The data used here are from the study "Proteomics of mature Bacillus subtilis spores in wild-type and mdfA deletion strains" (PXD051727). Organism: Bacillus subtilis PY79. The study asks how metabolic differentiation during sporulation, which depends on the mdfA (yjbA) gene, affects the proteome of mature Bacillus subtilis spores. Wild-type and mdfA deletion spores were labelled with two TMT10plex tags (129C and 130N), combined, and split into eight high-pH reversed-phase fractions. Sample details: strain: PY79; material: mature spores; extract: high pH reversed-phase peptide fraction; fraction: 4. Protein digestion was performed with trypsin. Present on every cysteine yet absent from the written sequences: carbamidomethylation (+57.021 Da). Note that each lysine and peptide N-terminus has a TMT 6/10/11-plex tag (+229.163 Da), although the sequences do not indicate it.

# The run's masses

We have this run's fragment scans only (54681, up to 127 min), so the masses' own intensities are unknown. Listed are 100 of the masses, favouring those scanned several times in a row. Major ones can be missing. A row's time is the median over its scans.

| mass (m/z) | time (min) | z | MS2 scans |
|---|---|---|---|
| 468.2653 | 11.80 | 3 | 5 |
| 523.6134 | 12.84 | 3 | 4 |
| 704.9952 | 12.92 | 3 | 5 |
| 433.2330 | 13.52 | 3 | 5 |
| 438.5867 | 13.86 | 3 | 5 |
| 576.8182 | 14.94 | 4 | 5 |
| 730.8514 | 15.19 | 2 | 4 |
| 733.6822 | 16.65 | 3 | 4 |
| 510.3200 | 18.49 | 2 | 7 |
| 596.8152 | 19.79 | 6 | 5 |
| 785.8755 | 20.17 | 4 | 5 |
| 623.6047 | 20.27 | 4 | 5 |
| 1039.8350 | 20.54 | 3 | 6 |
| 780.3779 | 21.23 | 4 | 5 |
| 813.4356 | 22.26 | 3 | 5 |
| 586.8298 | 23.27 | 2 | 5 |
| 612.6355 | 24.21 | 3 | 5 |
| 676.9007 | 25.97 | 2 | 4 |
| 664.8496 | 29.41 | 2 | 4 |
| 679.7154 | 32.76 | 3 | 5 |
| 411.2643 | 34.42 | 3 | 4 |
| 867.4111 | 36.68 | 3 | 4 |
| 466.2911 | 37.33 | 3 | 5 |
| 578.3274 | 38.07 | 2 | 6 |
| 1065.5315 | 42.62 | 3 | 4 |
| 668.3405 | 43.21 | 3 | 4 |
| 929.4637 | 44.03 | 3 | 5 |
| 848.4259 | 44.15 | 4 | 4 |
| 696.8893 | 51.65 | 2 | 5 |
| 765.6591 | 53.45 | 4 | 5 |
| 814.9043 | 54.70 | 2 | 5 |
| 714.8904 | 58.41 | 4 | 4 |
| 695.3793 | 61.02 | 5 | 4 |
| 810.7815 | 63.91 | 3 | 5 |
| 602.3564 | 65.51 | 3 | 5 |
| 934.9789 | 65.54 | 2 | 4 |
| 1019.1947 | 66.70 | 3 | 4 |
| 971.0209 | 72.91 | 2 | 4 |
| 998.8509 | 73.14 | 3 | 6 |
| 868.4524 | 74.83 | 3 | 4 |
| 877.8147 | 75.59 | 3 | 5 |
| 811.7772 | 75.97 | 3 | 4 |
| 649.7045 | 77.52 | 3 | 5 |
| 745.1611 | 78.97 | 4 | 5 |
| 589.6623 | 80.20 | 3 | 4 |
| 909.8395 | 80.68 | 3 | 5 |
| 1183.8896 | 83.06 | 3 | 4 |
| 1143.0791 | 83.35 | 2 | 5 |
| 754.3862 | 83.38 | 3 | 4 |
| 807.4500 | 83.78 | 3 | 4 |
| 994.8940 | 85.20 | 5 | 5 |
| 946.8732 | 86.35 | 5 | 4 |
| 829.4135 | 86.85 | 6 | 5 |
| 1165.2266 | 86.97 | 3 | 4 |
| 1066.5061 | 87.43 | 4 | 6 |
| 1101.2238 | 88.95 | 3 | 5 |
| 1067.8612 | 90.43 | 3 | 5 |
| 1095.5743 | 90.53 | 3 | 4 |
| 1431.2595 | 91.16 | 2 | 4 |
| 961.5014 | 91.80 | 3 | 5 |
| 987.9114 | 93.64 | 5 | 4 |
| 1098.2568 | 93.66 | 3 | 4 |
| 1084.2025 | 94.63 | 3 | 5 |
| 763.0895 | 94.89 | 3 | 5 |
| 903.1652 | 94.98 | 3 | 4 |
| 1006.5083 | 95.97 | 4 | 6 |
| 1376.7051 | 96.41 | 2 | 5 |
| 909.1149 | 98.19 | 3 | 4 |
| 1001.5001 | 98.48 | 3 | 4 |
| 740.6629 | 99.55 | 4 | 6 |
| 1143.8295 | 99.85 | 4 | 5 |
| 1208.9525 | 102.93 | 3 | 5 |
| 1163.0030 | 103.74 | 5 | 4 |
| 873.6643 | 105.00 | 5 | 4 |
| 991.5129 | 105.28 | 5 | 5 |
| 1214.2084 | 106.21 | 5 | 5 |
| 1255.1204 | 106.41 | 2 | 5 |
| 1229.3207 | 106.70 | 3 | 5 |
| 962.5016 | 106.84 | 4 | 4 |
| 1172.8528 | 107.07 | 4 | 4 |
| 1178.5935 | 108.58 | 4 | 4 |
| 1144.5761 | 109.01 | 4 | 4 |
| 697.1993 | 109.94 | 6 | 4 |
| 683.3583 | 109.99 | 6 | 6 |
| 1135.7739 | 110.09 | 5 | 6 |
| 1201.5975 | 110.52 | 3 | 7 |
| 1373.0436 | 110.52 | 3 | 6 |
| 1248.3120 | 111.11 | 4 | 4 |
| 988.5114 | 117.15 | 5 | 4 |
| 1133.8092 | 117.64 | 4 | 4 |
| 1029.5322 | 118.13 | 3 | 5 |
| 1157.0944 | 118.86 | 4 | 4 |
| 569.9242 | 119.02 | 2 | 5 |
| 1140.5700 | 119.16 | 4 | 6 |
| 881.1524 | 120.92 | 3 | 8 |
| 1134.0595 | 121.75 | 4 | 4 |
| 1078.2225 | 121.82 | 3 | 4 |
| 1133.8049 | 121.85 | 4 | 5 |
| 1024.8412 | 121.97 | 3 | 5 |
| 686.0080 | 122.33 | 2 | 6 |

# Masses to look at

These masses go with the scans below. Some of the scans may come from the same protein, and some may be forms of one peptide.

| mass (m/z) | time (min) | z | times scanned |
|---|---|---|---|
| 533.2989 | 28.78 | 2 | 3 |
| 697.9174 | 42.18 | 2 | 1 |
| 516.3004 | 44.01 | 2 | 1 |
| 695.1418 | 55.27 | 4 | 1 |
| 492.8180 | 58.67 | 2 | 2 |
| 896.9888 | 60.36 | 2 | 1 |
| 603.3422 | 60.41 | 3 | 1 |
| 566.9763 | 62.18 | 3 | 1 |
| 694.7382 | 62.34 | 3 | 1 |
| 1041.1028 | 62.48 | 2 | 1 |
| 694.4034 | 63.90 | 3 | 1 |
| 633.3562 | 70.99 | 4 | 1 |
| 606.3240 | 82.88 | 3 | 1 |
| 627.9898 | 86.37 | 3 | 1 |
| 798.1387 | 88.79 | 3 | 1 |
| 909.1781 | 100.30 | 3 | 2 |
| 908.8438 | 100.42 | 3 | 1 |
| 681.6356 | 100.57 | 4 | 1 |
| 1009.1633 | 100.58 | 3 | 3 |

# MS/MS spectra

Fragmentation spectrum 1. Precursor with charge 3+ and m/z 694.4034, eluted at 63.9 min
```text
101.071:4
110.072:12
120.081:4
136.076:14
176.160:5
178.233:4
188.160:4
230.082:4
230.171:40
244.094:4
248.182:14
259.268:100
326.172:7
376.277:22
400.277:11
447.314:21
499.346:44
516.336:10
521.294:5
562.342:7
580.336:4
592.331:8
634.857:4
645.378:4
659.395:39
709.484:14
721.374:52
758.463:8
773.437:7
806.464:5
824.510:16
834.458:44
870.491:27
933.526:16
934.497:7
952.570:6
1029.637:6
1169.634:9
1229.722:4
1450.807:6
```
Peptide candidates:
  GIVPIDQSGQVVPN[Deamidated]AK (0.99)
Annotated peaks: imm. Q (101.071) | whole tag (230.171) | int. PID (326.172) | y1 (376.277) | b2 (400.277) | y2 (447.314) | b3 (499.346) | y3 (562.342) | y4 (659.395) | b5 (709.484) | y5 (758.463) | b6 (824.510) | b7 (952.570)

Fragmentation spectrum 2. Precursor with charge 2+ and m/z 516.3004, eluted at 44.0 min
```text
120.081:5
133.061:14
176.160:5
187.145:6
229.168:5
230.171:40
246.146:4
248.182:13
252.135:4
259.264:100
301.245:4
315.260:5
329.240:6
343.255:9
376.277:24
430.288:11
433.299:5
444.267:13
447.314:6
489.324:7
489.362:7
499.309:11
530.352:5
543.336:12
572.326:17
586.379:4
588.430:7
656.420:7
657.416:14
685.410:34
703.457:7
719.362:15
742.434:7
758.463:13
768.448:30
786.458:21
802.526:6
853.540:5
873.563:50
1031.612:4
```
Peptide candidates: no peptide assigned

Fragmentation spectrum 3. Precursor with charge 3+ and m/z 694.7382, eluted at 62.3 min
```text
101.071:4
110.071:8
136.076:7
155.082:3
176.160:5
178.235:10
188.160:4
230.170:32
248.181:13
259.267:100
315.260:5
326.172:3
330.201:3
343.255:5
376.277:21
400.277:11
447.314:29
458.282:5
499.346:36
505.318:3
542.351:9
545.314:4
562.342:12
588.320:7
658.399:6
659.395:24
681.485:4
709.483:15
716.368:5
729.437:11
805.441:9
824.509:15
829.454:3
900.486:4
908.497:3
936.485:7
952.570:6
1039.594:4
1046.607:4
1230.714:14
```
Peptide candidates:
  GIVPIDQSGQVVPN[Deamidated]AK with an M+1 precursor (0.90)
Annotated peaks: imm. Q (101.071) | whole tag (230.170) | int. PID (326.172) | y4^2+ (330.201) | y1 (376.277) | b2 (400.277) | y2 (447.314) | b3 (499.346) | y3-NH3 (545.314) | y3 (562.342) | y4 (659.395) | a5 (681.485) | b5 (709.483) | b6 (824.509) | b7 (952.570) | b8 (1039.594)

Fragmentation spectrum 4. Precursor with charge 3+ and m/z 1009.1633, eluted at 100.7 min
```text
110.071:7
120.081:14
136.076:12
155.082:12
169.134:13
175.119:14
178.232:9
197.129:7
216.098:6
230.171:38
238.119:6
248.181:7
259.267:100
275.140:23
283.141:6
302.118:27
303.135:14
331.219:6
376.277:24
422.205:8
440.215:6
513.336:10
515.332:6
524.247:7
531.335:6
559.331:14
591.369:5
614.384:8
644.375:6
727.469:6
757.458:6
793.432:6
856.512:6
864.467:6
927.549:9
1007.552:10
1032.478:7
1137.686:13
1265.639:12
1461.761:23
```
Peptide candidates: unassigned

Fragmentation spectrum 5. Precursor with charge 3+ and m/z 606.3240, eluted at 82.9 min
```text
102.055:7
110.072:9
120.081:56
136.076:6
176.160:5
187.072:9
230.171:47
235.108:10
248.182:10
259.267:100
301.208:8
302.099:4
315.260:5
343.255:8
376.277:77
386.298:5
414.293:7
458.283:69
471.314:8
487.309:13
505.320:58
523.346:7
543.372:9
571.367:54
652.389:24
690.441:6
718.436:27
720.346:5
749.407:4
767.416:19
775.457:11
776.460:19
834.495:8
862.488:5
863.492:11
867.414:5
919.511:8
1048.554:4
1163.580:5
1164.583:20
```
Peptide candidates:
  LDIFGSGEDFEK with an M+2 precursor (0.99)
Annotated peaks: imm. E (102.055) | imm. F (120.081) | int. GE (187.072) | whole tag (230.171) | int. GED (302.099) | a1 (315.260) | b1 (343.255) | y1 (376.277) | b2 (458.283) | y2-H2O (487.309) | y2 (505.320) | a3 (543.372) | b3 (571.367) | y3 (652.389) | a4 (690.441) | b4 (718.436) | y4-H2O (749.407) | y4 (767.416) | b5 (775.457) | b5 13C (776.460) | a6 (834.495) | b6 (862.488) | b6 13C (863.492) | b7 (919.511) | b8 (1048.554) | b9 (1163.580) | b9 13C (1164.583)

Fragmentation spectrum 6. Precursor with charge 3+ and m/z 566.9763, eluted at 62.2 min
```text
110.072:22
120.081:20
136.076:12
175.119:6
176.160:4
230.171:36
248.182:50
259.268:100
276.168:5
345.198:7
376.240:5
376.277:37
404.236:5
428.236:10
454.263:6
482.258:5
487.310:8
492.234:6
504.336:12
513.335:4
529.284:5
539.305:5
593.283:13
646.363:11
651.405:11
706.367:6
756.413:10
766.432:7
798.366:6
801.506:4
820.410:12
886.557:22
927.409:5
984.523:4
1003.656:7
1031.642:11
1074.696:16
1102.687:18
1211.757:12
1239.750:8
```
Peptide candidates:
  M[Oxidation]N[Deamidated]TLNIDFQK (0.99)
Annotated peaks: imm. F (120.081) | whole tag (230.171) | y1 (376.277) | b2-CH4SO (428.236) | y2-NH3 (487.310) | b2 (492.234) | y2 (504.336) | b3-CH4SO (529.284) | b3 (593.283) | y3 (651.405) | b4 (706.367) | b5-CH4SO (756.413) | y4 (766.432) | b5 (820.410) | b7-CH4SO (984.523)

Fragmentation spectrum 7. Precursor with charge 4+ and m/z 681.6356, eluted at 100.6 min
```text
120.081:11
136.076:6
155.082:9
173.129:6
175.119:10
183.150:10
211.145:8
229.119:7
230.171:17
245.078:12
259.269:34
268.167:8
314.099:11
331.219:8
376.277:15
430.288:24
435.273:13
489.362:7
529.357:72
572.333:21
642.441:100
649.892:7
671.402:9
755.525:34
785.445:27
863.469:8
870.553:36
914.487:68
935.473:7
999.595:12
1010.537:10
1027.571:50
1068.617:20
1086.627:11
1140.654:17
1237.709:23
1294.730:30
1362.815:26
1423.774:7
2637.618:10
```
Peptide candidates:
  TVVLIDESLTEGPLIENVHFIR (0.99)
Annotated peaks: imm. F (120.081) | int. GP (155.082) | y1 (175.119) | int. PL-CO (183.150) | int. PL (211.145) | int. ID (229.119) | whole tag (230.171) | int. DE (245.078) | int. GPL (268.167) | b1 (331.219) | b2 (430.288) | y3 (435.273) | b3 (529.357) | y4 (572.333) | b4 (642.441) | y5 (671.402) | b5 (755.525) | y6 (785.445) | b6 (870.553) | y7 (914.487) | b7 (999.595) | y8-NH3 (1010.537) | y8 (1027.571) | b8-H2O (1068.617) | b8 (1086.627) | y9 (1140.654) | y10 (1237.709) | y11 (1294.730) | y12 (1423.774)

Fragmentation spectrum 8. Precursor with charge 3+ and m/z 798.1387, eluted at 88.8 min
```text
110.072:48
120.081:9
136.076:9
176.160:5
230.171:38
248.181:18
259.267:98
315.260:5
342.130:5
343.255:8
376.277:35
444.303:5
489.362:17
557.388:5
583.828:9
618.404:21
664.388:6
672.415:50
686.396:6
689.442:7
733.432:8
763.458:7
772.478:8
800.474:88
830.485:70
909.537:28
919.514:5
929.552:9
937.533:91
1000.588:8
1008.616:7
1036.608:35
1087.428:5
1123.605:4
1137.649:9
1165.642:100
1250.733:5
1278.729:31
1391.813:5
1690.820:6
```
Peptide candidates:
  LTLDQHVELLAVPDELK with an M+1 precursor (0.99)
Annotated peaks: imm. H (110.072) | whole tag (230.171) | a1 (315.260) | int. PDE (342.130) | b1 (343.255) | y1 (376.277) | b2 (444.303) | y2 (489.362) | b3 (557.388) | y3 (618.404) | b4 (672.415) | y4 (733.432) | a5 (772.478) | b5 (800.474) | y5 (830.485) | a6 (909.537) | b6-H2O (919.514) | y6 (929.552) | b6 (937.533) | y7 (1000.588) | b7 (1036.608) | a8 (1137.649) | b8 (1165.642) | a9 (1250.733) | b9 (1278.729) | b10 (1391.813)

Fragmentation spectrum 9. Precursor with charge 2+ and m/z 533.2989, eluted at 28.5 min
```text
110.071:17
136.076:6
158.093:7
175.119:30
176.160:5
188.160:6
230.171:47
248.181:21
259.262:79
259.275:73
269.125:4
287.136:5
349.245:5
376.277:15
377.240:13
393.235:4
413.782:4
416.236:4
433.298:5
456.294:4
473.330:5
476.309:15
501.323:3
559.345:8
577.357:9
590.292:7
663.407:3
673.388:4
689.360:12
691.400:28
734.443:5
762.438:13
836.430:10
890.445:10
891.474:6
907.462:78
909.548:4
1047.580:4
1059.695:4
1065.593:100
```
Peptide candidates:
  FVTNAER (0.99)
Annotated peaks: y1-NH3 (158.093) | y1 (175.119) | whole tag (230.171) | y2-NH3 (287.136) | a1 (349.245) | b1 (377.240) | b2 (476.309) | b3-H2O (559.345) | b3 (577.357) | y5 (590.292) | a4 (663.407) | b4-H2O (673.388) | y6 (689.360) | b4 (691.400) | a5 (734.443) | b5 (762.438) | b6 (891.474) | precursor (1065.593)

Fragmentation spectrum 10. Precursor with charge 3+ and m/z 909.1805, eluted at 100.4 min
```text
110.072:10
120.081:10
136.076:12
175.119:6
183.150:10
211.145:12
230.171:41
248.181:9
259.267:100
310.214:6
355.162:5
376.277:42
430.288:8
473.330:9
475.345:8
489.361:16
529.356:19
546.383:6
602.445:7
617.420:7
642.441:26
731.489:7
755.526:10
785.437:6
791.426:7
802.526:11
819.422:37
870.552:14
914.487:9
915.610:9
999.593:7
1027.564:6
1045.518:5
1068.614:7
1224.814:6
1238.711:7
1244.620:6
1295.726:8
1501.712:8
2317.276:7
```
Peptide candidates:
  TVVLIDESLTEGPLIENVHFIR with an M+2 precursor (0.90)
Annotated peaks: imm. H (110.072) | imm. F (120.081) | y1 (175.119) | whole tag (230.171) | b2 (430.288) | b3 (529.356) | b4 (642.441) | b5 (755.526) | y6 (785.437) | b6 (870.552) | y7 (914.487) | b7 (999.593) | y8 (1027.564) | b8-H2O (1068.614)

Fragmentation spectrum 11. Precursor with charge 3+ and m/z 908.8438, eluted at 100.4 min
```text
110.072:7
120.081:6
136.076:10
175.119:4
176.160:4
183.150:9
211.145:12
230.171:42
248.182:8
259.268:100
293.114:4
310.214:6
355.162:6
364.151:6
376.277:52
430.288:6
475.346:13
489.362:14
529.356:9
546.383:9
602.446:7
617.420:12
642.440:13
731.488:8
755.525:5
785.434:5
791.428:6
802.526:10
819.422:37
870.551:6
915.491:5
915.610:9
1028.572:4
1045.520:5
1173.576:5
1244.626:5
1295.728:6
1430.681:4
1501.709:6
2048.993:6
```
Peptide candidates:
  TVVLIDESLTEGPLIENVHFIR with an M+1 precursor (0.70)
  TVVLIDESLTEGPLIEN[Deamidated]VHFIR (0.20)
Annotated peaks for the first candidate: imm. H (110.072) | imm. F (120.081) | y1 (175.119) | whole tag (230.171) | b2 (430.288) | b3 (529.356) | b4 (642.440) | b5 (755.525) | b6 (870.551)

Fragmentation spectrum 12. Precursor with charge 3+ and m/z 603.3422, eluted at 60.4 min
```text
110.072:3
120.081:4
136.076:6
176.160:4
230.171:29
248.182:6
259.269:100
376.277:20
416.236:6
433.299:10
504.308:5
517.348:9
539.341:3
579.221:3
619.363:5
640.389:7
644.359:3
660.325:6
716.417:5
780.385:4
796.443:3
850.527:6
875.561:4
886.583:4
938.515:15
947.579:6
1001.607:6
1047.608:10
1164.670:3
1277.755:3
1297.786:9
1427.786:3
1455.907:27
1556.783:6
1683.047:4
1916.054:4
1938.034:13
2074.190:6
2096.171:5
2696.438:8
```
Peptide candidates:
  EGPM[Oxidation]LSPPLTYK with an M+1 precursor (0.50)
  EGPM[Oxidation]ISPPLTYK with an M+1 precursor (0.50)
Annotated peaks for the first candidate: imm. Y (136.076) | whole tag (230.171) | y1 (376.277) | b2 (416.236) | y2 (539.341) | y3 (640.389) | b4 (660.325) | b6-CH4SO (796.443) | y5 (850.527) | y6 (947.579)

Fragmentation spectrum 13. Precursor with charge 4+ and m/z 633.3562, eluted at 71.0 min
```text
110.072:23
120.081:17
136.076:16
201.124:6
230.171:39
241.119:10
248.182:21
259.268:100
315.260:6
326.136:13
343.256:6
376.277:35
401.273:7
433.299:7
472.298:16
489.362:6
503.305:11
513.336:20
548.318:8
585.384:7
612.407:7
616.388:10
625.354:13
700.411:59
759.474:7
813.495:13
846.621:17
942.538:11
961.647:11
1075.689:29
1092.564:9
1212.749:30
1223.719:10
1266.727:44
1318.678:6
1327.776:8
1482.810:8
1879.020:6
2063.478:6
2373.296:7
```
Peptide candidates:
  IEIDIENFDHNDIKK (0.99)
Annotated peaks: imm. H (110.072) | imm. F (120.081) | whole tag (230.171) | a1 (315.260) | b1 (343.256) | y1 (376.277) | b2 (472.298) | b3 (585.384) | b4 (700.411) | b5 (813.495) | y3 (846.621) | b6 (942.538) | y4 (961.647) | y5 (1075.689) | y6 (1212.749) | b9 (1318.678) | y7 (1327.776)

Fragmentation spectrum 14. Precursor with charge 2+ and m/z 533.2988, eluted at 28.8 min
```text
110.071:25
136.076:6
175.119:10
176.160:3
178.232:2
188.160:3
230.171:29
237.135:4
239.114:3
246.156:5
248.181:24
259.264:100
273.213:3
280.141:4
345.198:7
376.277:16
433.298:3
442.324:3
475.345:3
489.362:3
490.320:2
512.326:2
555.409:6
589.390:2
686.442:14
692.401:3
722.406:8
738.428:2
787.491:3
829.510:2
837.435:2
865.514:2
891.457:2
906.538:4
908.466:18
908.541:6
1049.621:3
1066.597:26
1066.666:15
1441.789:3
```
Peptide candidates:
  SIFNEAR (0.55)
  FVTNAER (0.05)
Annotated peaks for the first candidate: y1 (175.119) | whole tag (230.171) | y2 (246.156)

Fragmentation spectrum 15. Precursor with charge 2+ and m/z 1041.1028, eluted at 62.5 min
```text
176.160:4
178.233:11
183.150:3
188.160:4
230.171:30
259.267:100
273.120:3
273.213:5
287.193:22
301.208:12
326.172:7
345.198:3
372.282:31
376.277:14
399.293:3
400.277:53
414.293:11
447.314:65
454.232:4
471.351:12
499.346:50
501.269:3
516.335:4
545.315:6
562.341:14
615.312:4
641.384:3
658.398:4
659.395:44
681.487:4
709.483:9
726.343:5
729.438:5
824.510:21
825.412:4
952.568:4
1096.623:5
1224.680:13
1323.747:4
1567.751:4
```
Same neutral mass as scan 1, at another charge. The peaks in common include scan 1's b3, b5, b6, b7, y1, y2, y3 and y4.
Peptide candidates:
  GIVPIDQSGQVVPN[Deamidated]AK (0.99)
Annotated peaks: whole tag (230.171) | int. QSG (273.120) | b1 (287.193) | int. PID (326.172) | a2 (372.282) | y1 (376.277) | b2 (400.277) | y2 (447.314) | int. PIDQ (454.232) | a3 (471.351) | b3 (499.346) | y3-NH3 (545.315) | y3 (562.341) | y4-H2O (641.384) | y4 (659.395) | a5 (681.487) | b5 (709.483) | b6 (824.510) | b7 (952.568) | b9 (1096.623) | b10 (1224.680) | b11 (1323.747)

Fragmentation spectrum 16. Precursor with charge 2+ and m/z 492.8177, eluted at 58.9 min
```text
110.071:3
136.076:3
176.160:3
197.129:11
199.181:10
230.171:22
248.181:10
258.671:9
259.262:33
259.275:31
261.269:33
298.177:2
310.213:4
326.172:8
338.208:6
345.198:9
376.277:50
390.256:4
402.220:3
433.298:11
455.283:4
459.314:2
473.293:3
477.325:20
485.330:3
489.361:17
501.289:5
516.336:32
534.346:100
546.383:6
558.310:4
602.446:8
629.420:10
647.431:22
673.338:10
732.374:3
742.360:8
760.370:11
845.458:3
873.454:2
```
Peptide candidates: not identified

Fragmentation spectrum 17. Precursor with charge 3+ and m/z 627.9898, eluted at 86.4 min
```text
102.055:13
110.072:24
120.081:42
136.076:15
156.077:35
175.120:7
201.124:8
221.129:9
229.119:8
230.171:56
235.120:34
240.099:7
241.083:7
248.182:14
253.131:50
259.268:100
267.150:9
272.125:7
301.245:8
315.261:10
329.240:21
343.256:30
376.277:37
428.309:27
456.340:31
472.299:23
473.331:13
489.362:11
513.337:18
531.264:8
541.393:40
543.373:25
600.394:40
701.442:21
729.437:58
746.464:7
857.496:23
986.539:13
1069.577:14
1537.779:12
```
Peptide candidates:
  LISGEQETFFFTPH (0.99)
Annotated peaks: imm. E (102.055) | imm. H (110.072) | imm. F (120.081) | y1 (156.077) | int. IS (201.124) | whole tag (230.171) | y2-H2O (235.120) | y2 (253.131) | a1 (315.261) | b1 (343.256) | b2 (456.340) | b3 (543.373) | b4 (600.394) | a5 (701.442) | b5 (729.437) | b6 (857.496) | b7 (986.539) | b8-H2O (1069.577)

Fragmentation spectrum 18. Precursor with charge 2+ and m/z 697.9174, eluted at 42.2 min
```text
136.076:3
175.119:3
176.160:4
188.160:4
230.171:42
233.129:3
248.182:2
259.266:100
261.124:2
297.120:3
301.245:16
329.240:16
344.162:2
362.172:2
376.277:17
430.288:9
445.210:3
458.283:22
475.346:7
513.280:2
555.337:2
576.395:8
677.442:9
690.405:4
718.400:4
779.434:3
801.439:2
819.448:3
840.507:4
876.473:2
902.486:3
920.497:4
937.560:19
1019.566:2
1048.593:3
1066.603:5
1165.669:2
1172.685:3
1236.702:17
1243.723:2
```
Peptide candidates:
  VEPYTTVK (0.99)
Annotated peaks: imm. Y (136.076) | whole tag (230.171) | int. PY-CO (233.129) | int. PY (261.124) | a1 (301.245) | b1 (329.240) | int. PYT-H2O (344.162) | int. PYT (362.172) | y1 (376.277) | a2 (430.288) | b2 (458.283) | y2 (475.346) | b3 (555.337) | y3 (576.395) | y4 (677.442) | a4 (690.405) | b4 (718.400) | b5-H2O (801.439) | b5 (819.448) | y5 (840.507) | b6-H2O (902.486) | b6 (920.497) | y6 (937.560) | b7 (1019.566) | y7-H2O (1048.593) | y7 (1066.603)

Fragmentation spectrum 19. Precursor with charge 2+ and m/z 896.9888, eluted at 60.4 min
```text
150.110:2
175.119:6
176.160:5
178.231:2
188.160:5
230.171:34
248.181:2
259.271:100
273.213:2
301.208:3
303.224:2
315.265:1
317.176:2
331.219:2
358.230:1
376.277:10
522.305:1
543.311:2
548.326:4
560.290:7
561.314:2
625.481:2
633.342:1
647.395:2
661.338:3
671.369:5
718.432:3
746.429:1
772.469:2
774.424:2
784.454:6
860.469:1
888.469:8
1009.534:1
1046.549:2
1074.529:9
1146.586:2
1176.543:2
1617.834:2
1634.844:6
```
Peptide candidates:
  AGANQIIGTSEFISR (0.90)
Annotated peaks: y1 (175.119) | whole tag (230.171) | a1 (273.213) | b1 (301.208) | b2 (358.230) | y4 (522.305) | b4 (543.311) | y5-H2O (633.342) | b5 (671.369) | b6 (784.454) | y9 (1009.534)
Further peaks fit a co-eluting peptide: TGGDTLNWAVGDK, charge 2, m/z 896.49; its peaks: y1 (376.277) | y3 (548.326) | b4 (560.290) | y4 (647.395) | b5 (661.338) | y5 (718.432) | b6 (774.424) | b7 (888.469)

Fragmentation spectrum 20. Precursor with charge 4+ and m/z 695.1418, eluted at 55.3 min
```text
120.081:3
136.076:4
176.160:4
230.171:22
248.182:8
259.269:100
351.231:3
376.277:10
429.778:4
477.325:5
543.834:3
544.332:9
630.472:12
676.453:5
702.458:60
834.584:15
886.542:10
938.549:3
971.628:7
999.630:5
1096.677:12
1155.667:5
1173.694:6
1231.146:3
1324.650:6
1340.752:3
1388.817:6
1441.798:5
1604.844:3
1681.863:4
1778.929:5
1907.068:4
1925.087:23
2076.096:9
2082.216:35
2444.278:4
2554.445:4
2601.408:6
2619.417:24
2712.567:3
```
Peptide candidates:
  KDPSISSYTEDFDKTK (0.99)
Annotated peaks: imm. F (120.081) | imm. Y (136.076) | whole tag (230.171) | y1 (376.277) | y2 (477.325) | b6^2+ (543.834) | b2 (702.458) | y3 (834.584) | b4 (886.542) | a5 (971.628) | b5 (999.630) | y5 (1096.677) | b7 (1173.694) | y7 (1340.752) | y8 (1441.798) | b11 (1681.863) | y11 (1778.929) | y14 (2076.096)

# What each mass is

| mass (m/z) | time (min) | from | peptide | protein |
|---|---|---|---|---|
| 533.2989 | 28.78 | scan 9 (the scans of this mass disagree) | FVTNAER | yugO |
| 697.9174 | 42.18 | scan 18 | VEPYTTVK | tagE |
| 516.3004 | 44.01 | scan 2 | unknown | - |
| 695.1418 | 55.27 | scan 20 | KDPSISSYTEDFDKTK | tagE |
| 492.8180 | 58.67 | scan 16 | unknown | - |
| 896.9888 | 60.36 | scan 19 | AGANQIIGTSEFISR | yugO |
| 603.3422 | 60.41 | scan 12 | EGPM[Oxidation]LSPPLTYK with an M+1 precursor (I or L uncertain) | yugO |
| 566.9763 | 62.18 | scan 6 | M[Oxidation]N[Deamidated]TLNIDFQK | ywoC |
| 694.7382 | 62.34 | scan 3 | GIVPIDQSGQVVPN[Deamidated]AK with an M+1 precursor | ywoC |
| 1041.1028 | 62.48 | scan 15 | GIVPIDQSGQVVPN[Deamidated]AK | ywoC |
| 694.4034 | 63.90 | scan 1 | GIVPIDQSGQVVPN[Deamidated]AK | ywoC |
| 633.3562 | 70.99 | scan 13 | IEIDIENFDHNDIKK | tagE |
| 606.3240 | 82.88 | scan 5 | LDIFGSGEDFEK with an M+2 precursor | tagE |
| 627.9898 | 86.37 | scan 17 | LISGEQETFFFTPH | tagE |
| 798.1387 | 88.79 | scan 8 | LTLDQHVELLAVPDELK with an M+1 precursor | yugO |
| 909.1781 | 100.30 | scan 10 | TVVLIDESLTEGPLIENVHFIR with an M+2 precursor | yugO |
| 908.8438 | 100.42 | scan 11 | TVVLIDESLTEGPLIENVHFIR with an M+1 precursor (uncertain) | yugO |
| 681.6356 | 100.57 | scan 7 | TVVLIDESLTEGPLIENVHFIR | yugO |
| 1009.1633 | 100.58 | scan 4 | unknown | - |

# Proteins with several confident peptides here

- Scans 1, 3, 6 and 15: 2 peptides of Uncharacterized isochorismatase family protein YwoC (ywoC, P94573). These scans cover residues 2-11 and 22-37 of its 189 residues.
- Scans 5, 13, 17, 18 and 20: 5 peptides of Poly(glycerol-phosphate) alpha-glucosyltransferase (tagE, P13484). These scans cover residues 317-330, 381-392, 539-569 and 653-660 of its 673 residues.
- Scans 7, 8, 9, 10, 11, 12 and 19: 5 peptides of Putative potassium channel protein YugO (yugO, Q795M8). These scans cover residues 141-162, 224-245, 266-282 and 307-318 of its 328 residues.